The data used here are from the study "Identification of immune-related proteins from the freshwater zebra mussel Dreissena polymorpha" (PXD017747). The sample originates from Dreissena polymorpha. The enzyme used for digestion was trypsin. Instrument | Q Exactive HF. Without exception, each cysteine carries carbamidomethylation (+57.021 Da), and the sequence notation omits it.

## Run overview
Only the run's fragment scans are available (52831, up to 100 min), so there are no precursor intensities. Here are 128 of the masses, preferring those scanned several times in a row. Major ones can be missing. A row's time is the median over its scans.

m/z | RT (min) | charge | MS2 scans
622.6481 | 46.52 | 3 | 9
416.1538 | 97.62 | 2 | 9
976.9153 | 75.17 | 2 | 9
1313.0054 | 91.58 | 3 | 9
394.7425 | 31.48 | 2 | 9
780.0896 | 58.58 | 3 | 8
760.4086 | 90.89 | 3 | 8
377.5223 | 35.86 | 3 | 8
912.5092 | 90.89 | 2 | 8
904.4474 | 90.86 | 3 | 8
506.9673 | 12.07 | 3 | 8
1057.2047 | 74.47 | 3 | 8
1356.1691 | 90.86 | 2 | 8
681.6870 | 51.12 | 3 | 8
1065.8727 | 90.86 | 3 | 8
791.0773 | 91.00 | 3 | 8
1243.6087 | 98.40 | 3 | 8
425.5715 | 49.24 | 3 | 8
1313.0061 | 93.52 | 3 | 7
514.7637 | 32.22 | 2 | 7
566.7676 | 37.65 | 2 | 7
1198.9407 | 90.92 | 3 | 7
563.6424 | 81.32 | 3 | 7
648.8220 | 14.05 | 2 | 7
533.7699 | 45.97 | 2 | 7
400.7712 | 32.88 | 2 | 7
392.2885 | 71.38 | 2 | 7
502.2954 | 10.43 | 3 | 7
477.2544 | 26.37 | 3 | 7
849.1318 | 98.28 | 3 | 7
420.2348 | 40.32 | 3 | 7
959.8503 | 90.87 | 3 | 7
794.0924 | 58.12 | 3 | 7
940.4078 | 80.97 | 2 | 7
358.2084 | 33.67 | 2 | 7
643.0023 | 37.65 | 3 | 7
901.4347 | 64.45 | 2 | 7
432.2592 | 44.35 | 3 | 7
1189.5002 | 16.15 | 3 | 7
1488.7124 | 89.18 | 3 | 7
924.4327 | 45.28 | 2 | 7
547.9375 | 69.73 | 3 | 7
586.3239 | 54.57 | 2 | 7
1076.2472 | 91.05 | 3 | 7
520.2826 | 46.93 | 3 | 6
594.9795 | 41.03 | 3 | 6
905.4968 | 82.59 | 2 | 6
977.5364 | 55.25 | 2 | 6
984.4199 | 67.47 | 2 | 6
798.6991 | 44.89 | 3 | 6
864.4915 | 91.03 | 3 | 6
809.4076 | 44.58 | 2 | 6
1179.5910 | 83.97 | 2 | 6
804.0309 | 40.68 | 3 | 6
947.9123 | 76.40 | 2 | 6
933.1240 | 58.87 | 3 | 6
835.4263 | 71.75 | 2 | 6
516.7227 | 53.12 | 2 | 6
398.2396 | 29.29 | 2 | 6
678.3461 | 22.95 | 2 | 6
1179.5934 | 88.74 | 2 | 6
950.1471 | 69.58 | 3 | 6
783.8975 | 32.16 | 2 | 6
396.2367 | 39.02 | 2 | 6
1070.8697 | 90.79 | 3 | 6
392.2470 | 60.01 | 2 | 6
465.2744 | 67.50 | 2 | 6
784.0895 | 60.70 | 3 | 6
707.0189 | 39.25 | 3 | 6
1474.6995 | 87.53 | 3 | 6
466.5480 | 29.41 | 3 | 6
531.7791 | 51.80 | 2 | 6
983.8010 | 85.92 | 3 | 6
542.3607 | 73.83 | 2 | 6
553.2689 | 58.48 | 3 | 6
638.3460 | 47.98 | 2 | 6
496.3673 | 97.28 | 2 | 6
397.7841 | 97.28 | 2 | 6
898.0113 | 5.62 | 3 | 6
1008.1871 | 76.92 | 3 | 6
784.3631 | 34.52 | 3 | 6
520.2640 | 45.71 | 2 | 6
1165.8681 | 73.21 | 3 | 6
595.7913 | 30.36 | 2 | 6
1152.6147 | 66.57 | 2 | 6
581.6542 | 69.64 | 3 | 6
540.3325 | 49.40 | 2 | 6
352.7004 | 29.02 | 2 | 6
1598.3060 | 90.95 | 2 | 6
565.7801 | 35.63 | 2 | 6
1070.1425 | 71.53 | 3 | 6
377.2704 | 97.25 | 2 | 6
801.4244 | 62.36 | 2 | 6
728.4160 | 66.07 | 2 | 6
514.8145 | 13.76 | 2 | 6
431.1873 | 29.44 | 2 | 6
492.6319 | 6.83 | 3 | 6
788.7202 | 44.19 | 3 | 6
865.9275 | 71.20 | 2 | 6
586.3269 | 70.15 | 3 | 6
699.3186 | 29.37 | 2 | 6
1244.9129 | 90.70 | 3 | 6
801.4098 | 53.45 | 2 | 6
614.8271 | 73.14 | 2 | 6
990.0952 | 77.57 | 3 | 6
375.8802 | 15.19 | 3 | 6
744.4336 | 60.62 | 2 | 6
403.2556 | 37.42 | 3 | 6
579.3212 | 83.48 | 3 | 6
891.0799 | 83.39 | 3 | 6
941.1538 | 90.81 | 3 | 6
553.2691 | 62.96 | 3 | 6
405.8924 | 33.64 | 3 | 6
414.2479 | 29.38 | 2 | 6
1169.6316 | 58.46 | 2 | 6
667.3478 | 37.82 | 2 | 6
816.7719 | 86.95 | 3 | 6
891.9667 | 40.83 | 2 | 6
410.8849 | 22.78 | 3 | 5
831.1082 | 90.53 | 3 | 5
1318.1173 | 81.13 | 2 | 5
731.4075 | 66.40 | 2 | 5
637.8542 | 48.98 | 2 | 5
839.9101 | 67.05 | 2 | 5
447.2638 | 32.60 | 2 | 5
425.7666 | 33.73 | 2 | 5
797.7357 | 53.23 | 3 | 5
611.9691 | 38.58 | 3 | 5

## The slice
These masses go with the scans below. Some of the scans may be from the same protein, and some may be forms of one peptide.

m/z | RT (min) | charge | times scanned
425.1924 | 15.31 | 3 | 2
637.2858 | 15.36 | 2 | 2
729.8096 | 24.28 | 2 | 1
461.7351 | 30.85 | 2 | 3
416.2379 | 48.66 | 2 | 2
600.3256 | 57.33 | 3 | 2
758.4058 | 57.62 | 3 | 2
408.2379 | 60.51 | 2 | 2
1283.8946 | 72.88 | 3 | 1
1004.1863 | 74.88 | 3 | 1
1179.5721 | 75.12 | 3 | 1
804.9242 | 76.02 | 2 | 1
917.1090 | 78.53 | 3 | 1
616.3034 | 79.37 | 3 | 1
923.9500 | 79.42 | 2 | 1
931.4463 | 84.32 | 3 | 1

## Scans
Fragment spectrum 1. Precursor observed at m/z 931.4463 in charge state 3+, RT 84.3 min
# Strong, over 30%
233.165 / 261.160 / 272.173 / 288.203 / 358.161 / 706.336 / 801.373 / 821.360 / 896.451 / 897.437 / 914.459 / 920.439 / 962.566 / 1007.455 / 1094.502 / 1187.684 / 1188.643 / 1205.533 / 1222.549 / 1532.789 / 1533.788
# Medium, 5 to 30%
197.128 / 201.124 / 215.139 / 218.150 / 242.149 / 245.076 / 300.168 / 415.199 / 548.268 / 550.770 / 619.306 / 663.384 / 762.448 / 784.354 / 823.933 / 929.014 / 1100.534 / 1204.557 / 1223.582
Peptide: QK[Carbamyl]VDSAELWLDEIQSSVDSANSEAK - more likely than not, 75%; alternatively [Carbamyl]-QKVDSAELWLDEIQSSVDSANSEAK - less likely, 10%
The peaks do not settle the modification site.
Fragment assignments under the best match:
201.124 y2-NH3
218.150 y2
242.149 int IQ
245.076 int DE
272.173 a2
300.168 b2
358.161 int LDE
415.199 int WLD
548.268 y5
550.770 b9++
619.306 y6
706.336 y7
784.354 b7-NH3
801.373 b7
821.360 y8
896.451 b8-H2O
897.437 b8-NH3
914.459 b8
920.439 y9
1007.455 y10
1094.502 y11
1100.534 b9
1204.557 y12-H2O
1205.533 y12-NH3
1222.549 y12
1223.582 b22++

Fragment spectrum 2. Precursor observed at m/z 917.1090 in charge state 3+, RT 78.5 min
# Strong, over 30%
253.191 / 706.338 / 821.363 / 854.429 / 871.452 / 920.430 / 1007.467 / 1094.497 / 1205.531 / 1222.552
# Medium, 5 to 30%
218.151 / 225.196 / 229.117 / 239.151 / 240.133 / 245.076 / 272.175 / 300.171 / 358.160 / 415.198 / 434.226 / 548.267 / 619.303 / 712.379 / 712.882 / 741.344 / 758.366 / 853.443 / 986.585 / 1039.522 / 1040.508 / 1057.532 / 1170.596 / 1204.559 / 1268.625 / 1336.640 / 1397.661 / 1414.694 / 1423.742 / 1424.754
Peptide: QKVDSAELWLDEIQSSVDSANSEAK - almost certain, 99%
Fragment assignments:
218.151 y2
229.117 int LD
239.151 b2-H2O
240.133 b2-NH3
245.076 int DE
272.175 int LW-CO
300.171 int LW
358.160 int LDE
415.198 int WLD
434.226 y4
548.267 y5
619.303 y6
706.338 y7
741.344 b7-NH3
758.366 b7
821.363 y8
853.443 b8-H2O
854.429 b8-NH3
871.452 b8
920.430 y9
1007.467 y10
1039.522 b9-H2O
1040.508 b9-NH3
1057.532 b9
1094.497 y11
1204.559 y12-H2O
1205.531 y12-NH3
1222.552 y12
1268.625 b11-NH3
1397.661 b12-NH3
1414.694 b12

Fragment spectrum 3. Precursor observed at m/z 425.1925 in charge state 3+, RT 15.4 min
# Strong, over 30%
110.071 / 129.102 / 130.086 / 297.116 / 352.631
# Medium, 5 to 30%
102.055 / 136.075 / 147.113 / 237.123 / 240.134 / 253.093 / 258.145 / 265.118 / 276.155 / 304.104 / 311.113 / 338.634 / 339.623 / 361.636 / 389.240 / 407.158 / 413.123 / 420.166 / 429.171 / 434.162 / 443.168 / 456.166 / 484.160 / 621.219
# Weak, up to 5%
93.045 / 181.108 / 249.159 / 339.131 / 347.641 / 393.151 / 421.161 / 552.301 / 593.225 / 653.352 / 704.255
Peptide: HDCAHTYLEK - almost certain, 99%
Fragment assignments:
102.055 imm E
110.071 imm H
129.102 y1-H2O
130.086 y1-NH3
136.075 imm Y
147.113 y1
237.123 int TY-CO
253.093 b2
258.145 y2-H2O
265.118 int TY
276.155 y2
311.113 b5++
352.631 b6-H2O++
361.636 b6++
389.240 y3
413.123 b3
434.162 b7-H2O++
443.168 b7++
456.166 a4
484.160 b4
552.301 y4
593.225 a5
621.219 b5
653.352 y5
704.255 b6-H2O

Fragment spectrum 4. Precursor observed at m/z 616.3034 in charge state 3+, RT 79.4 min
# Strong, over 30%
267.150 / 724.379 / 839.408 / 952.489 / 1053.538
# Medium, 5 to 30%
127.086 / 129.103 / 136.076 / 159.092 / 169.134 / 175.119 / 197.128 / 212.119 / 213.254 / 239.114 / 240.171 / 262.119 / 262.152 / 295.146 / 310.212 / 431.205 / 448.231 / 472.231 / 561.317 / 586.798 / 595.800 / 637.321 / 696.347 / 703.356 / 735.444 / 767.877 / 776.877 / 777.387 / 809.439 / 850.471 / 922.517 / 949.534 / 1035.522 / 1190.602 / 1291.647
Peptide: FFFNTHTIDYLWSR - almost certain, 99%
Fragment assignments:
136.076 imm Y
159.092 imm W
175.119 y1
239.114 int TH
262.119 int FN
262.152 y2
267.150 a2
295.146 b2
431.205 y3-NH3
448.231 y3
561.317 y4
586.798 y9-H2O++
595.800 y9++
637.321 y10-H2O++
703.356 y11++
724.379 y5
767.877 y12-H2O++
776.877 y12++
839.408 y6
952.489 y7
1035.522 y8-H2O
1053.538 y8
1190.602 y9
1291.647 y10

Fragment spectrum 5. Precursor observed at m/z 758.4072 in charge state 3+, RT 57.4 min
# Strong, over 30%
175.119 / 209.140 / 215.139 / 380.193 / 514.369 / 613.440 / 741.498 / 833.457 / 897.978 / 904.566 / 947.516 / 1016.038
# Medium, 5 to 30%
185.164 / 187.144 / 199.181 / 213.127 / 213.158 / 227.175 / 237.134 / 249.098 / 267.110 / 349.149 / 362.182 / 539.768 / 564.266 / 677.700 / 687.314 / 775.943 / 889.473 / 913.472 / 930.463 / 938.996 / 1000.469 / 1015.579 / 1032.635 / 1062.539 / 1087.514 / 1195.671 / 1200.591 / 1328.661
Peptide: LEHVEDRQAYQYQVLLIR - almost certain, 99%
Fragment assignments:
175.119 y1
185.164 int VL-CO
199.181 int LL-CO
209.140 int HV-CO
213.158 int VL
215.139 a2
227.175 int LL
237.134 int HV
249.098 int EH-H2O
267.110 int EH
362.182 b3-H2O
380.193 b3
514.369 y4
539.768 b9++
613.440 y5
677.700 y16+++
741.498 y6
775.943 y12++
833.457 y13++
889.473 y14-NH3++
897.978 y14++
904.566 y7
938.996 y15-NH3++
947.516 y15++
1016.038 y16++

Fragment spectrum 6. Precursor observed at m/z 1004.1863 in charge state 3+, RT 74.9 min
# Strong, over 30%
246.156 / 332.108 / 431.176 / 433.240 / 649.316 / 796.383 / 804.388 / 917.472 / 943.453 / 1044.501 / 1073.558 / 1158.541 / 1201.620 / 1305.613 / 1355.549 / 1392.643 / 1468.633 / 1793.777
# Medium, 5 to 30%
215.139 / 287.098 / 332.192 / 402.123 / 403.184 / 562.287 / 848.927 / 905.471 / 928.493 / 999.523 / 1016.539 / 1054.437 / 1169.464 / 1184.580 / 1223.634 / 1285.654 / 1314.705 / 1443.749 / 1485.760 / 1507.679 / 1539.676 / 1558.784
Peptide: TDDVVKDHSLLTKDEIQGVLNEVTDAR - highly likely, 90%
Fragment assignments:
215.139 int LT
246.156 y2
332.108 b3
403.184 a4
431.176 b4
804.388 y7
848.927 b15++
905.471 b16++
917.472 y8
999.523 y9-NH3
1016.539 y9
1073.558 y10
1184.580 y11-NH3
1201.620 y11
1223.634 b11
1314.705 y12
1443.749 y13
1558.784 y14

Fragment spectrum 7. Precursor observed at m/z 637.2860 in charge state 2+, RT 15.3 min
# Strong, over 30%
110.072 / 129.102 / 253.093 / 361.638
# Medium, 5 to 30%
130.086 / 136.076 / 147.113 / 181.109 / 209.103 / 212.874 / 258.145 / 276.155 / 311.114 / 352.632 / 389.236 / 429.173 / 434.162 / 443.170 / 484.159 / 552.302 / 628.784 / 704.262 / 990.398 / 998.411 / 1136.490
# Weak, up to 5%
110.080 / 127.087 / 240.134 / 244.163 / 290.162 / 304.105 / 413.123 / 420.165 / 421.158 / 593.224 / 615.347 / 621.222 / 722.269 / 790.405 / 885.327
Same neutral mass as scan 3, in a different charge state and at about the same time. Recurring here: scan 3's b5, b5++, b6++, b7++, y1, y2, y3 and y4.
Peptide: HDCAHTYLEK - almost certain, 99%
Fragment assignments:
110.072 imm H
129.102 y1-H2O
130.086 y1-NH3
136.076 imm Y
147.113 y1
181.109 int AH-CO
209.103 int AH
253.093 b2
258.145 y2-H2O
276.155 y2
311.114 b5++
352.632 b6-H2O++
361.638 b6++
389.236 y3
413.123 b3
434.162 b7-H2O++
443.170 b7++
484.159 b4
552.302 y4
593.224 a5
621.222 b5
704.262 b6-H2O
722.269 b6
790.405 y6
885.327 b7
998.411 b8
1136.490 y9

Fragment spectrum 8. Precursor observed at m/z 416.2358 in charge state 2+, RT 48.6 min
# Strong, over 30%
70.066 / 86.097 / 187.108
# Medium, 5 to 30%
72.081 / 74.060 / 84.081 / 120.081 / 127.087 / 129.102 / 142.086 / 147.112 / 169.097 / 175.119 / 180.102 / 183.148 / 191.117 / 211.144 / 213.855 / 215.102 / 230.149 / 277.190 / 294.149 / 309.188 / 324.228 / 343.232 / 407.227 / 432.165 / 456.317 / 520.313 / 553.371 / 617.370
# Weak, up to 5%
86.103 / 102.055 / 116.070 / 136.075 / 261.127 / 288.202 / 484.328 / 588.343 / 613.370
Peptide: DVPLLM[Oxidation]K - highly likely, 95%; alternatively DVPIIM[Oxidation]K - less likely, 5%
Leucine and isoleucine cannot be told apart here.
Fragment assignments under the best match:
70.066 imm P
72.081 imm V
84.081 imm K-NH3
86.097 imm L/I
129.102 y1-H2O
147.112 y1
183.148 int PL-CO
187.108 a2
211.144 int PL
215.102 b2
230.149 y2-CH4SO
261.127 int LM[Oxidation]
277.190 y5-CH4SO++
294.149 y2
309.188 y5++
324.228 int PLL
343.232 y3-CH4SO
407.227 y3
456.317 y4-CH4SO
520.313 y4
553.371 y5-CH4SO
617.370 y5

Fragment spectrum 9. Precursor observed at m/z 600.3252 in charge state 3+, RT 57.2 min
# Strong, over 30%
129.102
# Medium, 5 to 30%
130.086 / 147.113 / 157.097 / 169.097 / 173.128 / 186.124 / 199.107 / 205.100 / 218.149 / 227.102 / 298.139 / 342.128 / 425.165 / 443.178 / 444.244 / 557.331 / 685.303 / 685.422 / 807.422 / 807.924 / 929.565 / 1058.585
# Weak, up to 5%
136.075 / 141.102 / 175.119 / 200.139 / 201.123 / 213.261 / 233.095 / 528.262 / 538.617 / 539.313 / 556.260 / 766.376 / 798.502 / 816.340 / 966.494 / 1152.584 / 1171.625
Peptide: GKPEDTLEMLKLPEAK - almost certain, 99%
Fragment assignments:
129.102 y1-H2O
130.086 y1-NH3
147.113 y1
169.097 b2-NH3
186.124 b2
200.139 y2-H2O
201.123 y2-NH3
218.149 y2
298.139 int PEA
342.128 int PED
443.178 int PEDT
444.244 y4
538.617 y14+++
539.313 y5-H2O
556.260 int PEDTL
557.331 y5
685.303 int PEDTLE
685.422 y6
798.502 y7
807.422 y14++
807.924 y14++ M+1
1058.585 y9

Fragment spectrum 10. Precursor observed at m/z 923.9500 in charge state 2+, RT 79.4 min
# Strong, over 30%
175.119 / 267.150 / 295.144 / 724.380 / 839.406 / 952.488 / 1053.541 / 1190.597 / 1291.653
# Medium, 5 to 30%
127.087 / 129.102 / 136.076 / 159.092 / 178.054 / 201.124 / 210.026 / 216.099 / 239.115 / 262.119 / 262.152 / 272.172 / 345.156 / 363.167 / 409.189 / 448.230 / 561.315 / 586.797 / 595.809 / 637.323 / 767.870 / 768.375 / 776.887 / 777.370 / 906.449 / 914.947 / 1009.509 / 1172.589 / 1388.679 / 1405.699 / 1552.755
The same neutral mass as scan 4, in a different charge state and at about the same time. Shared peaks include scan 4's y5, y6, y7, y8, y9, y9++, y10 and y12++.
Peptide: FFFNTHTIDYLWSR - almost certain, 99%
Fragment assignments:
136.076 imm Y
159.092 imm W
175.119 y1
216.099 int NT
239.115 int TH
262.119 int FN
262.152 y2
267.150 a2
295.144 b2
345.156 int FNT-H2O
363.167 int FNT
409.189 int FFN
448.230 y3
561.315 y4
586.797 y9-H2O++
595.809 y9++
637.323 y10-H2O++
724.380 y5
767.870 y12-H2O++
768.375 y12-NH3++
776.887 y12++
839.406 y6
914.947 precursor-H2O++
952.488 y7
1053.541 y8
1172.589 y9-H2O
1190.597 y9
1291.653 y10
1388.679 y11-NH3
1405.699 y11
1552.755 y12

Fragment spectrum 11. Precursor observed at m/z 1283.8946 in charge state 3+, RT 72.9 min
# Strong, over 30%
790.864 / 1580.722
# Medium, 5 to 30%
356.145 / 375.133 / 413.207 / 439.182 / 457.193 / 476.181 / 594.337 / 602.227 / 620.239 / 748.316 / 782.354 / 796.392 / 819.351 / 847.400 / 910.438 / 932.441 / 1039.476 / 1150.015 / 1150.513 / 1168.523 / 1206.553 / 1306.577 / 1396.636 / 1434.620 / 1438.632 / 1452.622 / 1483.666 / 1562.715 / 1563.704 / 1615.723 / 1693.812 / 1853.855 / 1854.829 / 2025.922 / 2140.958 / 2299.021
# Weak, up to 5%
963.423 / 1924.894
Peptide: CVDTGSPEETYQALSADTACIPSLDEENSDRYQK - almost certain, 99%
Fragment assignments:
356.145 int PEE
375.133 b3
413.207 int PSLD
457.193 int PEET
476.181 b4
594.337 y4
602.227 b6-H2O
620.239 b6
748.316 int PEETYQ
782.354 y13-NH3++
790.864 y13++
796.392 y6
847.400 y14++
910.438 y7
1039.476 y8
1150.015 y20++
1150.513 y9-H2O
1168.523 y9
1206.553 y21++
1396.636 y11
1483.666 y12
1562.715 y13-H2O
1563.704 y13-NH3
1580.722 y13
1615.723 y28++
1693.812 y14
1853.855 y15
1924.894 y16
2025.922 y17
2140.958 y18
2299.021 y20

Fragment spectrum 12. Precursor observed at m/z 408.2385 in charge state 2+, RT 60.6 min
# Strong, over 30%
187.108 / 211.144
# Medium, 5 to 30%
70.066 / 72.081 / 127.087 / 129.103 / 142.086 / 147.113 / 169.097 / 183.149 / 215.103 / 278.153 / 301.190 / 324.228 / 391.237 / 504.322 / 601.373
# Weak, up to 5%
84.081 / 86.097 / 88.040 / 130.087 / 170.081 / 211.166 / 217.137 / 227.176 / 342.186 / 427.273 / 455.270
Against scan 8, this peptide measures about 15.99 Da lighter. Shared peaks include scan 8's b2 and y1. Moved by the same mass, divided by the ion's charge: that scan's y2 to 278.153, y3 to 391.237, y4 to 504.322, y5 to 601.373, y5++ to 301.190.
Peptide: DVPLLMK - highly likely, 95%; alternatively DVPIIMK - less likely, 5%
Leucine and isoleucine cannot be told apart here.
Fragment assignments under the best match:
70.066 imm P
72.081 imm V
84.081 imm K-NH3
86.097 imm L/I
88.040 a1
129.103 y1-H2O
130.087 y1-NH3
147.113 y1
183.149 int PL-CO
187.108 a2
211.144 int PL
215.103 b2
227.176 int LL
278.153 y2
301.190 y5++
324.228 int PLL
391.237 y3
455.270 int PLLM
504.322 y4
601.373 y5

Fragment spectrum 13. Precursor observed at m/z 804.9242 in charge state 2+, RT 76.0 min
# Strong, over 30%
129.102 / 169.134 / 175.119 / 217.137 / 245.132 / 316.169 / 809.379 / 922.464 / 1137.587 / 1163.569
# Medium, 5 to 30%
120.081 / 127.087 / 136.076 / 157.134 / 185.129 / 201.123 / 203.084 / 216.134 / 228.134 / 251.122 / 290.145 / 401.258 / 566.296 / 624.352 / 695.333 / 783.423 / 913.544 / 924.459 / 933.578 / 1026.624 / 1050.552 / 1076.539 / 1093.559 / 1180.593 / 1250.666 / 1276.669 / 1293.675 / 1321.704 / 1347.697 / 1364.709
Peptide: IMAISK[Carbamyl]INEYIDR - highly likely, 90%
Fragment assignments:
136.076 imm Y
157.134 int AI-CO
175.119 y1
185.129 int AI
201.123 int IS
203.084 int MA
217.137 a2
228.134 int IN
245.132 b2
290.145 y2
316.169 b3
566.296 y4
695.333 y5
809.379 y6
922.464 y7
1076.539 y8-NH3
1093.559 y8
1163.569 y9-NH3
1180.593 y9
1293.675 y10
1347.697 y11-NH3
1364.709 y11

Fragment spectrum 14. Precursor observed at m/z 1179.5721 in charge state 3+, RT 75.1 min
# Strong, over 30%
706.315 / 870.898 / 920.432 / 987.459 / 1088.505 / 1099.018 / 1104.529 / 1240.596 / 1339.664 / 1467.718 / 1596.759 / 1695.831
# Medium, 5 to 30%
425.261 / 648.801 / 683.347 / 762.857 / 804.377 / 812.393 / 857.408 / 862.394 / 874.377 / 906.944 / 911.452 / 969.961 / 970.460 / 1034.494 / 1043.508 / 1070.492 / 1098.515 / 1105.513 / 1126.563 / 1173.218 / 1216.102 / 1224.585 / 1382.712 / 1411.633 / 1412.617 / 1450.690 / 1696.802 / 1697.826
Peptide: RGEECELLTHADITDVVEQVNSQVEEEHLR isolated at M+2 - almost certain, 99%
Fragment assignments:
425.261 y3
648.801 b11++
683.347 y5
706.315 b12++
762.857 b13++
804.377 b14-H2O++
812.393 y6
862.394 b15-NH3++
870.898 b15++
874.377 b7
911.452 y7
920.432 b16++
969.961 b17++
970.460 b17++ M+1
987.459 b8
1034.494 b18++
1070.492 b9-H2O
1088.505 b9
1098.515 b19++
1099.018 b19++ M+1
1126.563 y9
1173.218 precursor-NH3+++
1240.596 y10
1339.664 y11
1411.633 b12
1450.690 y12-NH3
1467.718 y12
1596.759 y13
1695.831 y14

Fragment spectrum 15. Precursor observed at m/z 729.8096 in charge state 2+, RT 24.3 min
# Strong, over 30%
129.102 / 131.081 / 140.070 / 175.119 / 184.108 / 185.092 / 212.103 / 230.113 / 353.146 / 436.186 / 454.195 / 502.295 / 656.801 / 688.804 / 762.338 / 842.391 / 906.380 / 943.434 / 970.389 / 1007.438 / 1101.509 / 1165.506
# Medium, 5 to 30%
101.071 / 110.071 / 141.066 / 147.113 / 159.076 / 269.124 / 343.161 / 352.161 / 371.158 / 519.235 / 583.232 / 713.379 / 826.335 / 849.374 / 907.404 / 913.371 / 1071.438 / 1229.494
Peptide: QTGTTGSGWM[Oxidation]M[Oxidation]NR - almost certain, 99%
Fragment assignments:
101.071 a1
175.119 y1
212.103 b2-H2O
230.113 b2
269.124 b3-H2O
371.158 b4-NH3
519.235 y4-CH4SO
583.232 y4
762.338 y6-CH4SO
826.335 y6
913.371 y7
970.389 y8
1007.438 y9-CH4SO
1071.438 y9
1165.506 y11-CH4SO
1229.494 y11

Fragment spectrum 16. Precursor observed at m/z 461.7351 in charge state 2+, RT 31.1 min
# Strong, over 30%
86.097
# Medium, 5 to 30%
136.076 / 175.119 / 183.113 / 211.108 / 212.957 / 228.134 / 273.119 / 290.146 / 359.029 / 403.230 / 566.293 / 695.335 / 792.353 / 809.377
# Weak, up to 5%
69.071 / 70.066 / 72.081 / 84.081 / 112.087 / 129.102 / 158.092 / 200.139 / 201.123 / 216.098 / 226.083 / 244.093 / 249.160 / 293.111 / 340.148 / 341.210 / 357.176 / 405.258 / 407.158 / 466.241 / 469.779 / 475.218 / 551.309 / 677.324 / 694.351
Against scan 13, this peptide measures about 686.38 Da lighter. Shared peaks include scan 13's y1, y2, y4, y5 and y6.
Peptide: INEYIDR - almost certain, 99%
Fragment assignments:
86.097 imm L/I
112.087 imm R-NH3
136.076 imm Y
158.092 y1-NH3
175.119 y1
200.139 a2
211.108 b2-NH3
216.098 int NE-CO
226.083 int NE-H2O
228.134 b2
244.093 int NE
273.119 y2-NH3
290.146 y2
293.111 int EY
340.148 b3-NH3
357.176 b3
403.230 y3
407.158 int NEY
566.293 y4
677.324 y5-H2O
695.335 y5
792.353 y6-NH3
809.377 y6

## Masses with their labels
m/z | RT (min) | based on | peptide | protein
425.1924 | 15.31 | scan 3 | HDCAHTYLEK | Ras GTPase-activating-like protein IQGAP1 (A0A9D4K591)
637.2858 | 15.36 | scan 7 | HDCAHTYLEK | Ras GTPase-activating-like protein IQGAP1 (A0A9D4K591)
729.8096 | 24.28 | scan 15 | QTGTTGSGWM[Oxidation]M[Oxidation]NR | Ras GTPase-activating-like protein IQGAP1 (A0A9D4K591)
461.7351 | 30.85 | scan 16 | INEYIDR | Ras GTPase-activating-like protein IQGAP1 (A0A9D4K591)
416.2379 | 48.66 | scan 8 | DVPLLM[Oxidation]K | Ras GTPase-activating-like protein IQGAP1 (A0A9D4K591)
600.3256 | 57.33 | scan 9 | GKPEDTLEMLKLPEAK | Ras GTPase-activating-like protein IQGAP1 (A0A9D4K591)
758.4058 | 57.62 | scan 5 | LEHVEDRQAYQYQVLLIR | Ras GTPase-activating-like protein IQGAP1 (A0A9D4K591)
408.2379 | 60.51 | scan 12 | DVPLLMK | Ras GTPase-activating-like protein IQGAP1 (A0A9D4K591)
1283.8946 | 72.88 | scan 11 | CVDTGSPEETYQALSADTACIPSLDEENSDRYQK | Ras GTPase-activating-like protein IQGAP1 (A0A9D4K591)
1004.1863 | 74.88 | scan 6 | TDDVVKDHSLLTKDEIQGVLNEVTDAR | Ras GTPase-activating-like protein IQGAP1 (A0A9D4K591)
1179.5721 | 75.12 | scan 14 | RGEECELLTHADITDVVEQVNSQVEEEHLR isolated at M+2 | Ras GTPase-activating-like protein IQGAP1 (A0A9D4K591)
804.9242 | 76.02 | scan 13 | IMAISK[Carbamyl]INEYIDR | Ras GTPase-activating-like protein IQGAP1 (A0A9D4K591)
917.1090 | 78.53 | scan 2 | QKVDSAELWLDEIQSSVDSANSEAK | Ras GTPase-activating-like protein IQGAP1 (A0A9D4K591)
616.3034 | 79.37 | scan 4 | FFFNTHTIDYLWSR | Ras GTPase-activating-like protein IQGAP1 (A0A9D4K591)
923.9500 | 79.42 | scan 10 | FFFNTHTIDYLWSR | Ras GTPase-activating-like protein IQGAP1 (A0A9D4K591)
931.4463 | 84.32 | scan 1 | QK[Carbamyl]VDSAELWLDEIQSSVDSANSEAK (site uncertain) | Ras GTPase-activating-like protein IQGAP1 (A0A9D4K591)

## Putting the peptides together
- Scans 1, 2, 3, 4, 5, 6, 7, 8, 9, 10, 11, 12, 13, 14, 15 and 16: 12 peptides of Ras GTPase-activating-like protein IQGAP1 (DPMN_106592, A0A9D4K591). These scans cover residues 526-532, 588-621, 631-707, 716-740, 780-789, 799-811 and 818-858 of its 1609 residues.